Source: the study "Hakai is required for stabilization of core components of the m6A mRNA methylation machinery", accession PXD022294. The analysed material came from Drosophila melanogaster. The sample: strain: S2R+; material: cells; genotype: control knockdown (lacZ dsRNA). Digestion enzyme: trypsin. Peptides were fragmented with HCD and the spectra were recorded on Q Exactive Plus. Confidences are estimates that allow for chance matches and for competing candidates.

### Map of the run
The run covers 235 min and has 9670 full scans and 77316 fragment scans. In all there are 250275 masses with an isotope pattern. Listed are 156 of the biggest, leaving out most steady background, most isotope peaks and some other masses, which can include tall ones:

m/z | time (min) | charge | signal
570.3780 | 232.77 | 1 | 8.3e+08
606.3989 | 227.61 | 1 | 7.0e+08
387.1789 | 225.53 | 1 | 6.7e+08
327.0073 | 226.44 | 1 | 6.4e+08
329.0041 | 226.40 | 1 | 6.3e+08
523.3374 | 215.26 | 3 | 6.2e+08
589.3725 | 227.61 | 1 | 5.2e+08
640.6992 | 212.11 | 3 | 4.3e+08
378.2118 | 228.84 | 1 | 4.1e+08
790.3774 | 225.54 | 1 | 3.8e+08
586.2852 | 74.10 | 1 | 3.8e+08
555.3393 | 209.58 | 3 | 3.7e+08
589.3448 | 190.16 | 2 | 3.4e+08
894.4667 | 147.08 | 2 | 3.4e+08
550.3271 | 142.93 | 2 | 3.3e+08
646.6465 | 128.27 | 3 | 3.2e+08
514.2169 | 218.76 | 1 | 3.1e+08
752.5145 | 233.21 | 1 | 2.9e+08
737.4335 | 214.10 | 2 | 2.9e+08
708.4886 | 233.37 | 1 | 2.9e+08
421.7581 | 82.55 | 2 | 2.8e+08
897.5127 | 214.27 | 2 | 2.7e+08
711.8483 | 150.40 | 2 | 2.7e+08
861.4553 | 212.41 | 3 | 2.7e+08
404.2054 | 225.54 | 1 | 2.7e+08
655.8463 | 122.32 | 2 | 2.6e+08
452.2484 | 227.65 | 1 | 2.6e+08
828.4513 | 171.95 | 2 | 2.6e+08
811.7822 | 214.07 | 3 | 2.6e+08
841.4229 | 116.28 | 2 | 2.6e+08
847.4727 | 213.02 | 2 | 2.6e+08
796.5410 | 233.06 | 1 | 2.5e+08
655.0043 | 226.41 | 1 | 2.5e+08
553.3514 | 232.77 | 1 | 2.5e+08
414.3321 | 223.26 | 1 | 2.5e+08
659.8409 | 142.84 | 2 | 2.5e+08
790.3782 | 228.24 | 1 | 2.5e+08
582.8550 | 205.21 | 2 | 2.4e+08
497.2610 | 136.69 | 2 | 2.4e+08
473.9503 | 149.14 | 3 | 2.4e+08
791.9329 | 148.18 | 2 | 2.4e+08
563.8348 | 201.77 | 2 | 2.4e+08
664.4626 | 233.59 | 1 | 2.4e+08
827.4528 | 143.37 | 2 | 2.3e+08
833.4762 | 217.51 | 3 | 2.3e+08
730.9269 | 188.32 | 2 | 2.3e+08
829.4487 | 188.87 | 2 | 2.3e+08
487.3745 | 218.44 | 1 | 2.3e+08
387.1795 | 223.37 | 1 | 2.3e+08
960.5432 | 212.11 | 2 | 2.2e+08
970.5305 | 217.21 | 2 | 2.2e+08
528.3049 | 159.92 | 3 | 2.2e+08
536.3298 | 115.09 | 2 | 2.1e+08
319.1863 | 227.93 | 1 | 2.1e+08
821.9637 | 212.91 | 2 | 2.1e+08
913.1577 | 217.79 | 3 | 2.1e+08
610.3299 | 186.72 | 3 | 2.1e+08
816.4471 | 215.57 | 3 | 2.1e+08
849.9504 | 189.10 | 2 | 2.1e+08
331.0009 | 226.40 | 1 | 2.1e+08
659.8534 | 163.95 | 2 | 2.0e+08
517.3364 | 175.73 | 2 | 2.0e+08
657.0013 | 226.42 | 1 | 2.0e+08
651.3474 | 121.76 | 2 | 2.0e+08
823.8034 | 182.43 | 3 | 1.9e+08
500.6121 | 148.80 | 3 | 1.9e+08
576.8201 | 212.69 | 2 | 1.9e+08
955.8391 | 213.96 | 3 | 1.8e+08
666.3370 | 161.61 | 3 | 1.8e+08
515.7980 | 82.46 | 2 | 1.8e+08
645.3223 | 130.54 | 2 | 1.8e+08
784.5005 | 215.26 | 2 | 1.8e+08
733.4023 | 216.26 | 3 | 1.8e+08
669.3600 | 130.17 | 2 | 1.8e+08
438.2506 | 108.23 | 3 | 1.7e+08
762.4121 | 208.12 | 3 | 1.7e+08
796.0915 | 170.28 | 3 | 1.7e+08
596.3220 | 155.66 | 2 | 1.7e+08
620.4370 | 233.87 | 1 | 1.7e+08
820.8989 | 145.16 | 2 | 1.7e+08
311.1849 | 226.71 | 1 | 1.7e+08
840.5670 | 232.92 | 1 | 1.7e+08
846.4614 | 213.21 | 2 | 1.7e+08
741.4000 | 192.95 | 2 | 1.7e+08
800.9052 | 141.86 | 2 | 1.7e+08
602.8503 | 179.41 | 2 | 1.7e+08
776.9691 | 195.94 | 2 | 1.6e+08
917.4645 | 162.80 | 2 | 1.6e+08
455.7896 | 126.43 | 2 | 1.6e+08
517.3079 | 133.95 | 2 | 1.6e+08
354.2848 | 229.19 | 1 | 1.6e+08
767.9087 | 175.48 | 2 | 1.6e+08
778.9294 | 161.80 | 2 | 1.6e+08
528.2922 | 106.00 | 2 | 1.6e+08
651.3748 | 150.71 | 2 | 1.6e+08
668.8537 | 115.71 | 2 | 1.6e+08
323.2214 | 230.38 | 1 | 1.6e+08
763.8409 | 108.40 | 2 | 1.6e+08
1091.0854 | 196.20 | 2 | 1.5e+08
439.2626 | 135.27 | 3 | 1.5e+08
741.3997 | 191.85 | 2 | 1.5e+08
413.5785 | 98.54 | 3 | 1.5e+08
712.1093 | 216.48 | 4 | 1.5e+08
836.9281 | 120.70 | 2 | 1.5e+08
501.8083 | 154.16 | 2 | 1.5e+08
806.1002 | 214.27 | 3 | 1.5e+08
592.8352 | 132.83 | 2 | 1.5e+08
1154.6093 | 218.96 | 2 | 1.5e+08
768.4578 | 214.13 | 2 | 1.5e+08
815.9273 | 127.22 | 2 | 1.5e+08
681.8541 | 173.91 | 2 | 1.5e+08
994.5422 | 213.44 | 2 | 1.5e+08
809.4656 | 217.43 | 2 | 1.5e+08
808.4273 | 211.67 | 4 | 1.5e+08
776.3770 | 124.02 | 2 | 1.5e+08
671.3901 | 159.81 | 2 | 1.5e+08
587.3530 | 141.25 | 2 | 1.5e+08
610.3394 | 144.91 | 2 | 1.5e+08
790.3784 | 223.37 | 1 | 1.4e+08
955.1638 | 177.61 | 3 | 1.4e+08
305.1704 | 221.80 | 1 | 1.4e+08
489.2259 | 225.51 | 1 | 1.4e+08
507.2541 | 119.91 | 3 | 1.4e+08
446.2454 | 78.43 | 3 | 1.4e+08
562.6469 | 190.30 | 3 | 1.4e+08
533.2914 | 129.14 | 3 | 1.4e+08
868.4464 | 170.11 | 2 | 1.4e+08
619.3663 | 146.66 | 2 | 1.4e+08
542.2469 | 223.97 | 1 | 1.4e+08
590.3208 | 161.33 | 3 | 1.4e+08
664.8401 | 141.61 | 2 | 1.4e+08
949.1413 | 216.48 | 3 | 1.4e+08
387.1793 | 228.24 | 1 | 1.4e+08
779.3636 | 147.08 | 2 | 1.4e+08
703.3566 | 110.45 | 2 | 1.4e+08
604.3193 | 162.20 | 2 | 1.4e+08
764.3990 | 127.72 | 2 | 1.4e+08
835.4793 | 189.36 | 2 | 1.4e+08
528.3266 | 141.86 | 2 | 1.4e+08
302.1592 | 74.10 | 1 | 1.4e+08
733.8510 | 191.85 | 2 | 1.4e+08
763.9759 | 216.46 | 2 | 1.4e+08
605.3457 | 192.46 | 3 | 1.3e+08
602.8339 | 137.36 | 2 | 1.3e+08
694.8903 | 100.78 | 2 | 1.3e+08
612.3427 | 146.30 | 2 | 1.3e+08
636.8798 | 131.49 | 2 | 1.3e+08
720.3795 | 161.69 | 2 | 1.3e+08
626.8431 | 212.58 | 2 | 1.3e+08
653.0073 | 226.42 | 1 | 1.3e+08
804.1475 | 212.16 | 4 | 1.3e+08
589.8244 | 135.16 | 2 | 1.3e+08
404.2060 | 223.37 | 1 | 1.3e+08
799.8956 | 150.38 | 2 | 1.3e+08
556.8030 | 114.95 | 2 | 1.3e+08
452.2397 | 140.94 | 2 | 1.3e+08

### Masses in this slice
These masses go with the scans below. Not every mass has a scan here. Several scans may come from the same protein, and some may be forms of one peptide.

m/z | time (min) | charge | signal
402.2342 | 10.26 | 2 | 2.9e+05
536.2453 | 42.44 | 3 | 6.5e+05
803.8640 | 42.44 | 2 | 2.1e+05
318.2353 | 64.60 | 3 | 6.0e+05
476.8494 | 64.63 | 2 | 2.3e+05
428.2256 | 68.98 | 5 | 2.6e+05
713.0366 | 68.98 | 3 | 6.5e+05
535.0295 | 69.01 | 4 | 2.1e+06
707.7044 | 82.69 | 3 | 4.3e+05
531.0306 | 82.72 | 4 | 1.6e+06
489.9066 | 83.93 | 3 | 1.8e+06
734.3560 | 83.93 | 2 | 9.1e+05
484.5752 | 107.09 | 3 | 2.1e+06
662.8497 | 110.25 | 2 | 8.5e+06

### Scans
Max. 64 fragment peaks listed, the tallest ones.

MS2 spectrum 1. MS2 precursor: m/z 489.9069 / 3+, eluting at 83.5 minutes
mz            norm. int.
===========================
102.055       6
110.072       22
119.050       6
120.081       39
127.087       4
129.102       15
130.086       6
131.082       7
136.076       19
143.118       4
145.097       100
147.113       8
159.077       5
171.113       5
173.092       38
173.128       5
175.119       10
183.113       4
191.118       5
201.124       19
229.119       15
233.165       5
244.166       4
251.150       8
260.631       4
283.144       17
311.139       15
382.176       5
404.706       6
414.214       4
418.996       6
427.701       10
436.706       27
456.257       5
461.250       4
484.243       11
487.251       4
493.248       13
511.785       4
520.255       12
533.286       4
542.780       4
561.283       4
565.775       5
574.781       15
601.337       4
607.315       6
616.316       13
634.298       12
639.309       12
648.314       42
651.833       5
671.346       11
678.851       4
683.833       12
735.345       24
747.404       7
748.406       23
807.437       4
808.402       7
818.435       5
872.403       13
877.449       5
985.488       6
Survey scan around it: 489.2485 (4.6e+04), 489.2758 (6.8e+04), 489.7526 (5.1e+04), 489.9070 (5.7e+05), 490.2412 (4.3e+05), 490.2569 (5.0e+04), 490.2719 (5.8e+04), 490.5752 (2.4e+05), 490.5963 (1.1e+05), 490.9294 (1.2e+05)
Peak assignments:
- 175.12: y1 +R
- 520.26: y4 +PM(+15.99)T
- 260.63: y4^2
- 634.30: y5 +N
- 735.35: y6 +T
- 872.40: y7 +H
- 436.71: y7^2
- 985.49: y8 +L
- 493.25: y8^2
- 574.78: y9^2 +Y
- 648.31: y10^2 +F
- 683.83: y11^2 +A
- 173.09: b2 +TA
- 456.26: y4-64
- 671.35: y6-64
- 808.40: y7-64
- 404.71: y7-64^2
- 427.70: y7-18^2
- 461.25: y8-64^2
- 484.24: y8-18^2
- 542.78: y9-64^2
- 565.78: y9-18^2
- 616.32: y10-64^2
- 639.31: y10-18^2
- 651.83: y11-64^2
- 145.10: a2
- 251.15: internal LH
- 283.14: internal FY-28
- 311.14: internal FY
- 382.18: internal AFY
- 414.21: internal YLH
- 561.28: internal FYLH
- 110.07: imm. H
- 120.08: imm. F
- 136.08: imm. Y
Assignment: TAFYLHTNPM(+15.99)TR
Match probability: 99%
Other candidates: none

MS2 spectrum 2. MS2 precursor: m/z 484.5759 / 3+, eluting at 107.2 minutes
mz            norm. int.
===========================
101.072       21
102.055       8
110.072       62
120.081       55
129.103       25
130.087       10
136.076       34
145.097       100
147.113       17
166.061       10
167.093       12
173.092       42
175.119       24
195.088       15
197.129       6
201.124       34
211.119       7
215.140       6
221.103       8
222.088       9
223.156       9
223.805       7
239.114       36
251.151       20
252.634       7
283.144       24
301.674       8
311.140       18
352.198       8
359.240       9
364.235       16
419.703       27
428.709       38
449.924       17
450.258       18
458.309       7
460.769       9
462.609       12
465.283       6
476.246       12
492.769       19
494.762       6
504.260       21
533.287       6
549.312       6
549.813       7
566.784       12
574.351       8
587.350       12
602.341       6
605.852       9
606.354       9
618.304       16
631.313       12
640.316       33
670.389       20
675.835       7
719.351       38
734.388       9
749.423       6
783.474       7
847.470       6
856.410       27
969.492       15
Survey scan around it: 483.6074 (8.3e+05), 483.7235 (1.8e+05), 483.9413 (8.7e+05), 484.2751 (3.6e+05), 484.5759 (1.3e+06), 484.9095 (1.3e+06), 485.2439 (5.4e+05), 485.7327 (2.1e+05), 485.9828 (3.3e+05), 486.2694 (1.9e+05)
Against scan 1, the neutral mass is about 15.99 Da lighter. The peaks in common include scan 1's b2 and y1. Shifted by that mass, divided by the ion's charge: that scan's y4 to 504.26, y4^2 to 252.63, y5 to 618.30, y6 to 719.35, y7 to 856.41.
Peak assignments:
- 175.12: y1 +R
- 504.26: y4 +PMT
- 252.63: y4^2
- 618.30: y5 +N
- 719.35: y6 +T
- 856.41: y7 +H
- 428.71: y7^2
- 969.49: y8 +L
- 566.78: y9^2 +Y
- 640.32: y10^2 +F
- 675.84: y11^2 +A
- 173.09: b2 +TA
- 419.70: y7-18^2
- 476.25: y8-18^2
- 631.31: y10-18^2
- 145.10: a2
- 223.16: internal LH-28
- 251.15: internal LH
- 283.14: internal FY-28
- 311.14: internal FY
- 110.07: imm. H
- 120.08: imm. F
- 136.08: imm. Y
Assignment: TAFYLHTNPMTR
Match probability: 99%
Other candidates: none
Probably mixed in: THILHLM(+15.99)EVLAR [z=3] - b2 239.11, b3 352.20, y3 359.24, y4 458.31, b4 465.28, y5 587.35, b5 602.34, y6 734.39, y7 847.47

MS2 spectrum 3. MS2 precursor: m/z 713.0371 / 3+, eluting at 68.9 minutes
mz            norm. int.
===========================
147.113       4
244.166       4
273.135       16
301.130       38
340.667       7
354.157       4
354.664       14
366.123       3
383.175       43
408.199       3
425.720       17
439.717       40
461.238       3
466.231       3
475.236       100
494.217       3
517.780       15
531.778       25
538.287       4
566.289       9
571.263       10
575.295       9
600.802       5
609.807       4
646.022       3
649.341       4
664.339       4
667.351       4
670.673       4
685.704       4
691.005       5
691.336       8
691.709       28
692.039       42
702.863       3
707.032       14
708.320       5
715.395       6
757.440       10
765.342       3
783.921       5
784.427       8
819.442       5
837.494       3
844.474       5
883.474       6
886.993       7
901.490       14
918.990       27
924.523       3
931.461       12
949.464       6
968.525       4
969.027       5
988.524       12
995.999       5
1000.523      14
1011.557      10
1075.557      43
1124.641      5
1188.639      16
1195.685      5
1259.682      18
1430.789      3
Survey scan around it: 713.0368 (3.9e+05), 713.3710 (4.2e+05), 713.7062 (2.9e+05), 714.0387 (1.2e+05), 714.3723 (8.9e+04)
Peak assignments:
- 147.11: y1 +K
- 757.44: y6
- 844.47: y7 +S
- 901.49: y8 +G
- 988.52: y9 +S
- 1075.56: y10 +S
- 538.29: y10^2
- 1188.64: y11 +I
- 1259.68: y12 +A
- 715.40: y14^2 +GI
- 783.92: y15^2 +H
- 819.44: y16^2 +A
- 883.47: y17^2 +Q
- 918.99: y18^2 +A
- 1000.52: y19^2 +Y
- 667.35: y19^3
- 301.13: b2 +HY
- 571.26: b5 +AQA
- 708.32: b6 +H
- 354.66: b6^2
- 765.34: b7 +G
- 383.18: b7^2
- 439.72: b8^2 +I
- 949.46: b9 +A
- 475.24: b9^2
- 531.78: b10^2 +I
- 575.30: b11^2 +S
- 996.00: b19^2
- 837.49: y8-64
- 924.52: y9-64
- 1011.56: y10-64
- 1124.64: y11-64
- 1195.69: y12-64
- 886.99: y18-64^2
- 968.53: y19-64^2
- 354.16: b3-18
- 931.46: b9-18
- 466.23: b9-18^2
- 566.29: b11-18^2
- 609.81: b12-18^2
- 273.14: a2
- 691.71: parent-64^3
- 707.03: parent-18^3
- 408.20: internal AQAH
- 692.04: parent-64^3 iso1
- 784.43: y15^2 iso1
- 969.03: y19-64^2 iso1
Assignment: HYAQAHGIAISSGSPRPIM(+15.99)K
Match probability: 99%
Other candidates: none

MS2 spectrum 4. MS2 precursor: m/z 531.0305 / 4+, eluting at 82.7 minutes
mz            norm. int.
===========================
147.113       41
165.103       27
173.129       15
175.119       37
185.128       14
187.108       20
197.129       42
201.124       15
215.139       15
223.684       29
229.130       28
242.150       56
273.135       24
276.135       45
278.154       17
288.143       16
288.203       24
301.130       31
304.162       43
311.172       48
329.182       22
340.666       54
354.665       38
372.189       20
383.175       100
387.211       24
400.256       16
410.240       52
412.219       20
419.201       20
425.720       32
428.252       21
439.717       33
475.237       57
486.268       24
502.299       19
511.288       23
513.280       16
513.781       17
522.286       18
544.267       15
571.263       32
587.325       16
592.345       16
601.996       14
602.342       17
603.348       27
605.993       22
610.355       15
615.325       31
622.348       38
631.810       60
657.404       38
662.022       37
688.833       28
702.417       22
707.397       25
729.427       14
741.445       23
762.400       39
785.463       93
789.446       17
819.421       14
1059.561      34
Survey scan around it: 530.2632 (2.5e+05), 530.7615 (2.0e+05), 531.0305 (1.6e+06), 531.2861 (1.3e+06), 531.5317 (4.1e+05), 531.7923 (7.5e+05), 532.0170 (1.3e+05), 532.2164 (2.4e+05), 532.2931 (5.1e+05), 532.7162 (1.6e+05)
Against scan 3, this peptide measures about 16.00 Da lighter. Shared peaks include scan 3's b2, b5, b6^2, b7^2, b8^2, b9^2 and y1. Moved by the same mass, divided by the ion's charge: scan 3's y6 to 741.45, y10 to 1059.56, y14^2 to 707.40, y19^3 to 662.02.
Peak assignments:
- 147.11: y1 +K
- 278.15: y2 +M
- 741.45: y6
- 1059.56: y10
- 622.35: y12^2 +AI
- 707.40: y14^2 +GI
- 662.02: y19^3
- 301.13: b2 +HY
- 571.26: b5 +AQA
- 354.67: b6^2 +H
- 383.18: b7^2 +G
- 439.72: b8^2 +I
- 475.24: b9^2 +A
- 615.33: b18^3
- 273.14: a2
- 242.15: internal GIA
Assignment: HYAQAHGIAISSGSPRPIMK
Match probability: 99%
Other candidates: none

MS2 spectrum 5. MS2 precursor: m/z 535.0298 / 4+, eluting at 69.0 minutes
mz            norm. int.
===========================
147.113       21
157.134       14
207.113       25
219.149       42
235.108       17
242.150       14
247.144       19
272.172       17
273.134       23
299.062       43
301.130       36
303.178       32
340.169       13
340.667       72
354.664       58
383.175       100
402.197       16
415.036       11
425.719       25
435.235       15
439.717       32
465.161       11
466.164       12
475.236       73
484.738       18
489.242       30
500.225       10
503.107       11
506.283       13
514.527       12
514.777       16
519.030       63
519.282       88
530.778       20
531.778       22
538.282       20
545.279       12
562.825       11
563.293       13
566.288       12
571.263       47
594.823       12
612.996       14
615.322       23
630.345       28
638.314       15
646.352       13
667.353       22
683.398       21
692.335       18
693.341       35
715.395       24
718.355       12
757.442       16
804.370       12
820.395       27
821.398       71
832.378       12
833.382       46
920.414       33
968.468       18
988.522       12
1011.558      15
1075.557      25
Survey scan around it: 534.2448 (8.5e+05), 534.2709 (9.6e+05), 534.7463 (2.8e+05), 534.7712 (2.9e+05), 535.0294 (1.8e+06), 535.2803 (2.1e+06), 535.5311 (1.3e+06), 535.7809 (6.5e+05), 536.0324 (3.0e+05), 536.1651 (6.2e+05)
Same neutral mass as scan 3, in a different charge state and at about the same time. The peaks in common include scan 3's b10^2, y1, y6, y9, y10, y10^2, y14^2 and y19^3.
Peak assignments:
- 147.11: y1 +K
- 757.44: y6
- 988.52: y9 +SGS
- 1075.56: y10 +S
- 538.28: y10^2
- 594.82: y11^2 +I
- 630.35: y12^2 +A
- 715.40: y14^2 +GI
- 613.00: y18^3
- 667.35: y19^3 +Y
- 301.13: b2 +HY
- 500.23: b4 +AQ
- 571.26: b5 +A
- 354.66: b6^2 +H
- 383.18: b7^2 +G
- 439.72: b8^2 +I
- 475.24: b9^2 +A
- 531.78: b10^2 +I
- 545.28: b16^3
- 615.32: b18^3 +PI
- 1011.56: y10-64
- 506.28: y10-64^2
- 562.83: y11-64^2
- 683.40: y14-64^2
- 566.29: b11-18^2
- 638.31: b13-18^2
- 273.13: a2
- 519.03: parent-64^4
- 530.78: parent-17^4
- 207.11: internal YA-28
- 235.11: internal YA
- 242.15: internal GIA
- 519.28: parent-64^4 iso1
Assignment: HYAQAHGIAISSGSPRPIM(+15.99)K
Match probability: 99%
Other candidates: none
Probably mixed in: VFQEQYPR [z=2] - b2 247.14, y2 272.17, y3 435.24, y4 563.29, y5 692.34, y6 820.40

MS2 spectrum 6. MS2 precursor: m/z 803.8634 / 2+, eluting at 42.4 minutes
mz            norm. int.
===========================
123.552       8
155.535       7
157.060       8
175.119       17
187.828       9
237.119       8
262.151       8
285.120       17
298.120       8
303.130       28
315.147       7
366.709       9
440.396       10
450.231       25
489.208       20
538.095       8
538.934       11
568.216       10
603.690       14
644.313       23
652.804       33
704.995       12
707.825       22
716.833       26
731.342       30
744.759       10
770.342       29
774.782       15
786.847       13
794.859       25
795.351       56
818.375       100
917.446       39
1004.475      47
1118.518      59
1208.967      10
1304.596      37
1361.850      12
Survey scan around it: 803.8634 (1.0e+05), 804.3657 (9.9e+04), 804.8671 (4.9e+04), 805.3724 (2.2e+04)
Peak assignments:
- 175.12: y1 +R
- 262.15: y2 +S
- 450.23: y4 +ST
- 644.31: y6 +GH
- 731.34: y7 +S
- 818.38: y8 +S
- 917.45: y9 +V
- 1004.48: y10 +S
- 1118.52: y11 +N
- 1304.60: y12 +W
- 652.80: y12^2
- 716.83: y13^2 +Q
- 303.13: b3 +SSQ
- 489.21: b4 +W
- 707.83: y13-18^2
- 157.06: b2-18
- 285.12: b3-18
- 794.86: parent-18^2
- 795.35: parent-17^2
- 315.15: internal QW
Assignment: SSQWNSVSSGHSTSR
Match probability: 99%
Other candidates: none

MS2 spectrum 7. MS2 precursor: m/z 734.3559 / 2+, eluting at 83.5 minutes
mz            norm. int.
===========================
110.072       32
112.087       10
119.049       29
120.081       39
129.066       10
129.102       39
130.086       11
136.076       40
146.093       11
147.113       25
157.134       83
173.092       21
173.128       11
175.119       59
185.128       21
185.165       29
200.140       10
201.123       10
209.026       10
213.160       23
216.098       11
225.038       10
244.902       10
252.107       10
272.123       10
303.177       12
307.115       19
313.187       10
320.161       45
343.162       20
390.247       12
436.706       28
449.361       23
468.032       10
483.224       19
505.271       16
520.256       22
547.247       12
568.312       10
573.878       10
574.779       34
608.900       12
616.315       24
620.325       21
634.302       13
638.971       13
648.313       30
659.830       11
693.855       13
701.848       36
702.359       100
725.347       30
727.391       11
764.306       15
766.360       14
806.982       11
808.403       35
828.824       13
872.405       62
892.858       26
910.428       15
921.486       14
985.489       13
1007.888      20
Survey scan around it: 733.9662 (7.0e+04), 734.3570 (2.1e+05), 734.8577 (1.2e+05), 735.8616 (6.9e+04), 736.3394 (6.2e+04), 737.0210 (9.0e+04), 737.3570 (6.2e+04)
Same neutral mass as scan 1, at another charge and at about the same time. The peaks in common include that scan's y1, y4, y5, y7, y7^2, y8, y9^2 and y10^2.
Peak assignments:
- 175.12: y1 +R
- 520.26: y4 +PM(+15.99)T
- 634.30: y5 +N
- 872.41: y7 +HT
- 436.71: y7^2
- 985.49: y8 +L
- 574.78: y9^2 +Y
- 648.31: y10^2 +F
- 173.09: b2 +TA
- 320.16: b3 +F
- 483.22: b4 +Y
- 808.40: y7-64
- 921.49: y8-64
- 616.32: y10-64^2
- 702.36: parent-64^2
- 725.35: parent-18^2
- 110.07: imm. H
- 112.09: imm. R-17
- 120.08: imm. F
- 136.08: imm. Y
Assignment: TAFYLHTNPM(+15.99)TR
Match probability: 99%
Other candidates: none

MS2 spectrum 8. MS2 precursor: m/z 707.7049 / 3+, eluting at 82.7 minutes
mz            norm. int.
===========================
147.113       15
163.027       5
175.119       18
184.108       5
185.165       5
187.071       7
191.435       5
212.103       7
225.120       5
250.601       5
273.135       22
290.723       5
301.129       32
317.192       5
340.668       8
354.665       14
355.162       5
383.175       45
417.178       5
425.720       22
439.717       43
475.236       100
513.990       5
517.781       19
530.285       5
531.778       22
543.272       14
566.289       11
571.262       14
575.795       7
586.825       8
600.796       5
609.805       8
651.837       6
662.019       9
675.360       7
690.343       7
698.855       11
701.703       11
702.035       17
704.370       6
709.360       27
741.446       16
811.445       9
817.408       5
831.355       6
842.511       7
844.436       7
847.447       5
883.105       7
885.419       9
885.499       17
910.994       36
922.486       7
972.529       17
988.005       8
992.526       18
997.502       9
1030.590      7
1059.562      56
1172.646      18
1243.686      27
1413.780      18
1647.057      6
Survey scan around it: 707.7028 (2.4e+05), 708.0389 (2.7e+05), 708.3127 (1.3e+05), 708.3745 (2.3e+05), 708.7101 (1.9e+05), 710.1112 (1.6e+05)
Same neutral mass as scan 4, at another charge and at about the same time. Recurring here: scan 4's b6^2, b7^2, b8^2, b9^2, y1, y6, y10 and y19^3.
Peak assignments:
- 147.11: y1 +K
- 741.45: y6
- 885.50: y8 +GS
- 972.53: y9 +S
- 1059.56: y10 +S
- 530.29: y10^2
- 1172.65: y11 +I
- 586.83: y11^2
- 1243.69: y12 +A
- 1413.78: y14 +GI
- 811.45: y16^2 +AH
- 910.99: y18^2 +AQ
- 992.53: y19^2 +Y
- 662.02: y19^3
- 301.13: b2 +HY
- 571.26: b5 +AQA
- 354.67: b6^2 +H
- 383.18: b7^2 +G
- 439.72: b8^2 +I
- 475.24: b9^2 +A
- 531.78: b10^2 +I
- 817.41: b16^2
- 922.49: b18^2 +PI
- 988.01: b19^2 +M
- 566.29: b11-18^2
- 609.81: b12-18^2
- 273.14: a2
- 543.27: a5
- 701.70: parent-18^3
- 702.04: parent-17^3
Assignment: HYAQAHGIAISSGSPRPIMK
Match probability: 99%
Other candidates: none

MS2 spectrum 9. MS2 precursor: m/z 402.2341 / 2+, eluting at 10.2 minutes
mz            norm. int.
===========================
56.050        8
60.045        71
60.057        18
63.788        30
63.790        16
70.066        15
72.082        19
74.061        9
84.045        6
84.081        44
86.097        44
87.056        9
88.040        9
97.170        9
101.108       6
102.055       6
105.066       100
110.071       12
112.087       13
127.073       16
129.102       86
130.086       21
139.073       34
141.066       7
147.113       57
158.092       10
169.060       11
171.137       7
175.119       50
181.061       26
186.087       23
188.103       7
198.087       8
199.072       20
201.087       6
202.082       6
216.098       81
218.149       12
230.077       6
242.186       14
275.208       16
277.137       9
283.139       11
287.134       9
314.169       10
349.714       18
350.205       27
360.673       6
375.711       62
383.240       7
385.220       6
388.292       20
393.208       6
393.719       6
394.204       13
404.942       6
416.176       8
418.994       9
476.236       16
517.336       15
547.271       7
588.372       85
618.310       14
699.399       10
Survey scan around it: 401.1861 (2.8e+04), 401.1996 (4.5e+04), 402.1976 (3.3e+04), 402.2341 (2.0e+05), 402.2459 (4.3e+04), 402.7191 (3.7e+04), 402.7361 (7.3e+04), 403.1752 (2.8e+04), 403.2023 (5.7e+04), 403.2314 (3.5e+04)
Peak assignments:
- 147.11: y1 +K
- 275.21: y2 +K
- 388.29: y3 +I
- 517.34: y4 +E
- 588.37: y5 +A
- 216.10: b2 +SQ
- 287.13: b3 +A
- 416.18: b4 +E
- 129.10: y1-18
- 130.09: y1-17
- 699.40: y6-17
- 349.71: y6-18^2
- 350.21: y6-17^2
- 198.09: b2-18
- 199.07: b2-17
- 60.05: a1
- 188.10: a2
- 393.72: parent-17^2
- 314.17: internal AEI
- 84.05: imm. E-18
- 84.08: imm. K-17
- 86.10: imm. L/I
- 101.11: imm. K
- 102.06: imm. E
Assignment: SQAEIKK
Match probability: 99%
Other candidates: none

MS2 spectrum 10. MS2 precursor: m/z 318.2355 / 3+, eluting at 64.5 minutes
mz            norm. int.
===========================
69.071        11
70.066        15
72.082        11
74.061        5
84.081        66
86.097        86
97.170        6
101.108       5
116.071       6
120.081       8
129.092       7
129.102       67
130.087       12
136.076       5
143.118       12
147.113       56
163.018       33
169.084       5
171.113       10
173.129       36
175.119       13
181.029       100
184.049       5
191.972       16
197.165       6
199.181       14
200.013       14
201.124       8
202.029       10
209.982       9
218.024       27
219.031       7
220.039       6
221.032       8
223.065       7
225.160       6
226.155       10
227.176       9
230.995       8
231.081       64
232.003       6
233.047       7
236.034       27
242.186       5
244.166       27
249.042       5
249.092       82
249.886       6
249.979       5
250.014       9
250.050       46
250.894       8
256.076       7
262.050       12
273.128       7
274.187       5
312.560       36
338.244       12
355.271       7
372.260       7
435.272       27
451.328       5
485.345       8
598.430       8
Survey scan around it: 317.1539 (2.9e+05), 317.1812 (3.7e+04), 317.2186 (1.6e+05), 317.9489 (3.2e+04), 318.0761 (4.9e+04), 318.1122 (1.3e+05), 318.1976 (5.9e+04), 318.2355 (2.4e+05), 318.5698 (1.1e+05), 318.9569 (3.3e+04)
Peak assignments:
- 147.11: y1 +K
- 74.06: y1^2
- 244.17: y2 +P
- 372.26: y3 +K
- 485.35: y4 +L
- 598.43: y5 +L
- 242.19: b2 +KL
- 355.27: b3 +L
- 129.10: y1-18
- 130.09: y1-17
- 226.16: y2-18
- 225.16: b2-17
- 338.24: b3-17
- 451.33: b4-17
- 101.11: a1
- 312.56: parent-17^3
- 70.07: imm. P
- 84.08: imm. K-17
- 86.10: imm. L/I
Assignment: KLLLLKPK
Match probability: 99%
Other candidates: none

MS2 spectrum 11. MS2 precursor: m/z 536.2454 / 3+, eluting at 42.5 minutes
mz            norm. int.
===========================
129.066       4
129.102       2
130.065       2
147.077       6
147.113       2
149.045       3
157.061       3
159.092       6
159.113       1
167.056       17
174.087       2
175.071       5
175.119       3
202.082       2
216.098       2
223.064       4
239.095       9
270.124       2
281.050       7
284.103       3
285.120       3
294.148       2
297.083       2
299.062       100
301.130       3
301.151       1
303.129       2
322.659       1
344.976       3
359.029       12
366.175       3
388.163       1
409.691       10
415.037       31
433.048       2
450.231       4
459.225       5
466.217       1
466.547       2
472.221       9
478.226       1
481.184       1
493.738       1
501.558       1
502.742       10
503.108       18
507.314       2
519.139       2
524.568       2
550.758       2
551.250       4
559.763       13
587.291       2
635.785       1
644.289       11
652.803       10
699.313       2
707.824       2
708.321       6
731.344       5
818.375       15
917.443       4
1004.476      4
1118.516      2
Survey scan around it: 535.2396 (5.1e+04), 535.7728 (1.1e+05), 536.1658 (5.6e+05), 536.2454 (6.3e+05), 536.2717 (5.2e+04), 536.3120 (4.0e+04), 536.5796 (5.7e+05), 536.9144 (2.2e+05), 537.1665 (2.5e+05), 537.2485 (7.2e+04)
Same neutral mass as scan 6, at another charge and at about the same time. Shared peaks include scan 6's y1, y4, y7, y8, y9, y10, y11 and y12^2.
Peak assignments:
- 175.12: y1 +R
- 450.23: y4 +STS
- 587.29: y5 +H
- 294.15: y5^2
- 322.66: y6^2 +G
- 731.34: y7 +S
- 366.18: y7^2
- 818.38: y8 +S
- 409.69: y8^2
- 917.44: y9 +V
- 459.23: y9^2
- 1004.48: y10 +S
- 502.74: y10^2
- 1118.52: y11 +N
- 559.76: y11^2
- 652.80: y12^2 +W
- 478.23: y13^3 +Q
- 175.07: b2 +SS
- 303.13: b3 +Q
- 493.74: y10-18^2
- 550.76: y11-18^2
- 551.25: y11-17^2
- 644.29: y12-17^2
- 707.82: y13-18^2
- 708.32: y13-17^2
- 157.06: b2-18
- 285.12: b3-18
- 147.08: a2
- 301.15: internal NSV
- 388.16: internal WNS
- 159.09: imm. W
Assignment: SSQWNSVSSGHSTSR
Match probability: 99%
Other candidates: none

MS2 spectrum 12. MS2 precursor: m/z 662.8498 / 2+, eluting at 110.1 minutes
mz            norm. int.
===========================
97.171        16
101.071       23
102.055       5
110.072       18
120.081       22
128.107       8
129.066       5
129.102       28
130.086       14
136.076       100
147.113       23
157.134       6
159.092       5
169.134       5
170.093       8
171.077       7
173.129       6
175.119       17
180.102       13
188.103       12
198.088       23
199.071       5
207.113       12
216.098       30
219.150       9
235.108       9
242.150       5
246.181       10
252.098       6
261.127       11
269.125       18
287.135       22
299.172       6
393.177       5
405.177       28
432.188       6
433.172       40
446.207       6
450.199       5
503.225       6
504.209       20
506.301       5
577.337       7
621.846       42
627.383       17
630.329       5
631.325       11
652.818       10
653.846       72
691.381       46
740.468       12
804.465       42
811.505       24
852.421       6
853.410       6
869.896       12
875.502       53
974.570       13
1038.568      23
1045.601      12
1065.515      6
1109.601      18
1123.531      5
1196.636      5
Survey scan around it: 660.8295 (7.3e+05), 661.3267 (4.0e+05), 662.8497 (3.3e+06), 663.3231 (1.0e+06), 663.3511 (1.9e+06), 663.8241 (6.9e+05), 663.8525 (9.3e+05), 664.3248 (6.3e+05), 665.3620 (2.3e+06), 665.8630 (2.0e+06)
Peak assignments:
- 147.11: y1 +K
- 246.18: y2 +V
- 506.30: y4 +M(+15.99)L
- 577.34: y5 +A
- 691.38: y6 +N
- 804.47: y7 +I
- 875.50: y8 +A
- 1038.57: y9 +Y
- 1109.60: y10 +A
- 1196.64: y11 +S
- 216.10: b2 +QS
- 287.14: b3 +A
- 450.20: b4 +Y
- 129.10: y1-18
- 130.09: y1-17
- 627.38: y6-64
- 740.47: y7-64
- 811.51: y8-64
- 974.57: y9-64
- 1045.60: y10-64
- 198.09: b2-18
- 199.07: b2-17
- 269.13: b3-18
- 432.19: b4-18
- 433.17: b4-17
- 503.23: b5-18
- 504.21: b5-17
- 101.07: a1
- 188.10: a2
- 653.85: parent-18^2
- 207.11: internal AY-28
- 235.11: internal AY
- 261.13: internal M(+15.99)L
- 299.17: internal AIN
- 393.18: internal SAYA
- 446.21: internal INAM(+15.99)
- 136.08: imm. Y
Assignment: QSAYAINAM(+15.99)LVK
Match probability: 99%
Other candidates: none

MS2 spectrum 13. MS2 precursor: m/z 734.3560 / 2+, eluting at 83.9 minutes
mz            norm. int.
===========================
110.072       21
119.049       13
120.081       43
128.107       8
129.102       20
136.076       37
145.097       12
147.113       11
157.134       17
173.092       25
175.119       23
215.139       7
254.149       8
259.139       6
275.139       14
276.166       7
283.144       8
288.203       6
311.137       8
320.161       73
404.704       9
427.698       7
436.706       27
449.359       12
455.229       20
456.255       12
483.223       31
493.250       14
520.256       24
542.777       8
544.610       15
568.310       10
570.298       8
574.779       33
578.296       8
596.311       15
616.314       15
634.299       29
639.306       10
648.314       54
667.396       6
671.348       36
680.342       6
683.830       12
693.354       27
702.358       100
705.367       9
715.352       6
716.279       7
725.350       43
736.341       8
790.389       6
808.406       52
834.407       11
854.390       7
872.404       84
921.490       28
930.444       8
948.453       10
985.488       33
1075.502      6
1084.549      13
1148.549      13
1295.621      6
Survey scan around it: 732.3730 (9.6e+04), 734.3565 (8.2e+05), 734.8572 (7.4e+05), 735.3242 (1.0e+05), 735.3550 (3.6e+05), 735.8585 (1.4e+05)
The same precursor as scan 7 and at about the same time. Recurring here: that scan's y1, y4, y5, y7, y7^2, y8, y9^2 and y10^2.
Peak assignments:
- 175.12: y1 +R
- 276.17: y2 +T
- 520.26: y4 +PM(+15.99)
- 634.30: y5 +N
- 872.40: y7 +HT
- 436.71: y7^2
- 985.49: y8 +L
- 493.25: y8^2
- 1148.55: y9 +Y
- 574.78: y9^2
- 1295.62: y10 +F
- 648.31: y10^2
- 683.83: y11^2 +A
- 173.09: b2 +TA
- 320.16: b3 +F
- 483.22: b4 +Y
- 596.31: b5 +L
- 834.41: b7 +HT
- 948.45: b8 +N
- 259.14: y2-17
- 456.26: y4-64
- 570.30: y5-64
- 671.35: y6-64
- 808.41: y7-64
- 854.39: y7-18
- 404.70: y7-64^2
- 427.70: y7-18^2
- 921.49: y8-64
- 1084.55: y9-64
- 542.78: y9-64^2
- 616.31: y10-64^2
- 639.31: y10-18^2
- 578.30: b5-18
- 715.35: b6-18
- 930.44: b8-18
- 145.10: a2
- 455.23: a4
- 568.31: a5
- 702.36: parent-64^2
- 725.35: parent-18^2
- 283.14: internal FY-28
- 311.14: internal FY
- 110.07: imm. H
- 120.08: imm. F
- 136.08: imm. Y
Assignment: TAFYLHTNPM(+15.99)TR
Match probability: 99%
Other candidates: none

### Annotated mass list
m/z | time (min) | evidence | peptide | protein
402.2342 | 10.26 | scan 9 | SQAEIKK | MTA1-like
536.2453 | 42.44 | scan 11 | SSQWNSVSSGHSTSR | MTA1-like
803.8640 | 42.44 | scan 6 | SSQWNSVSSGHSTSR | MTA1-like
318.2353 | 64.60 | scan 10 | KLLLLKPK | MTA1-like
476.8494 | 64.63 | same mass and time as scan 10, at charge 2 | KLLLLKPK | MTA1-like
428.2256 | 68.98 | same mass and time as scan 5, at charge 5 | HYAQAHGIAISSGSPRPIM(+15.99)K | MTA1-like
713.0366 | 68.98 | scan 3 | HYAQAHGIAISSGSPRPIM(+15.99)K | MTA1-like
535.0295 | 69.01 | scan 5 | HYAQAHGIAISSGSPRPIM(+15.99)K | MTA1-like
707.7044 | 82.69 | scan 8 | HYAQAHGIAISSGSPRPIMK | MTA1-like
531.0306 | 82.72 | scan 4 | HYAQAHGIAISSGSPRPIMK | MTA1-like
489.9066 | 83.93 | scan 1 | TAFYLHTNPM(+15.99)TR | MTA1-like
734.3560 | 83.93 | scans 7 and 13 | TAFYLHTNPM(+15.99)TR | MTA1-like
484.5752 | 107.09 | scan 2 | TAFYLHTNPMTR | MTA1-like
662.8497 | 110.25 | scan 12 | QSAYAINAM(+15.99)LVK | MTA1-like

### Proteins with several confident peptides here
- Scans 1, 2, 3, 4, 5, 6, 7, 8, 9, 10, 11, 12 and 13: 6 peptides of Metastasis-associated protein MTA3 (MTA1-like, Q6AWS2). These scans cover residues 440-454, 545-564, 567-578, 596-607 and 618-631 of its 857 residues.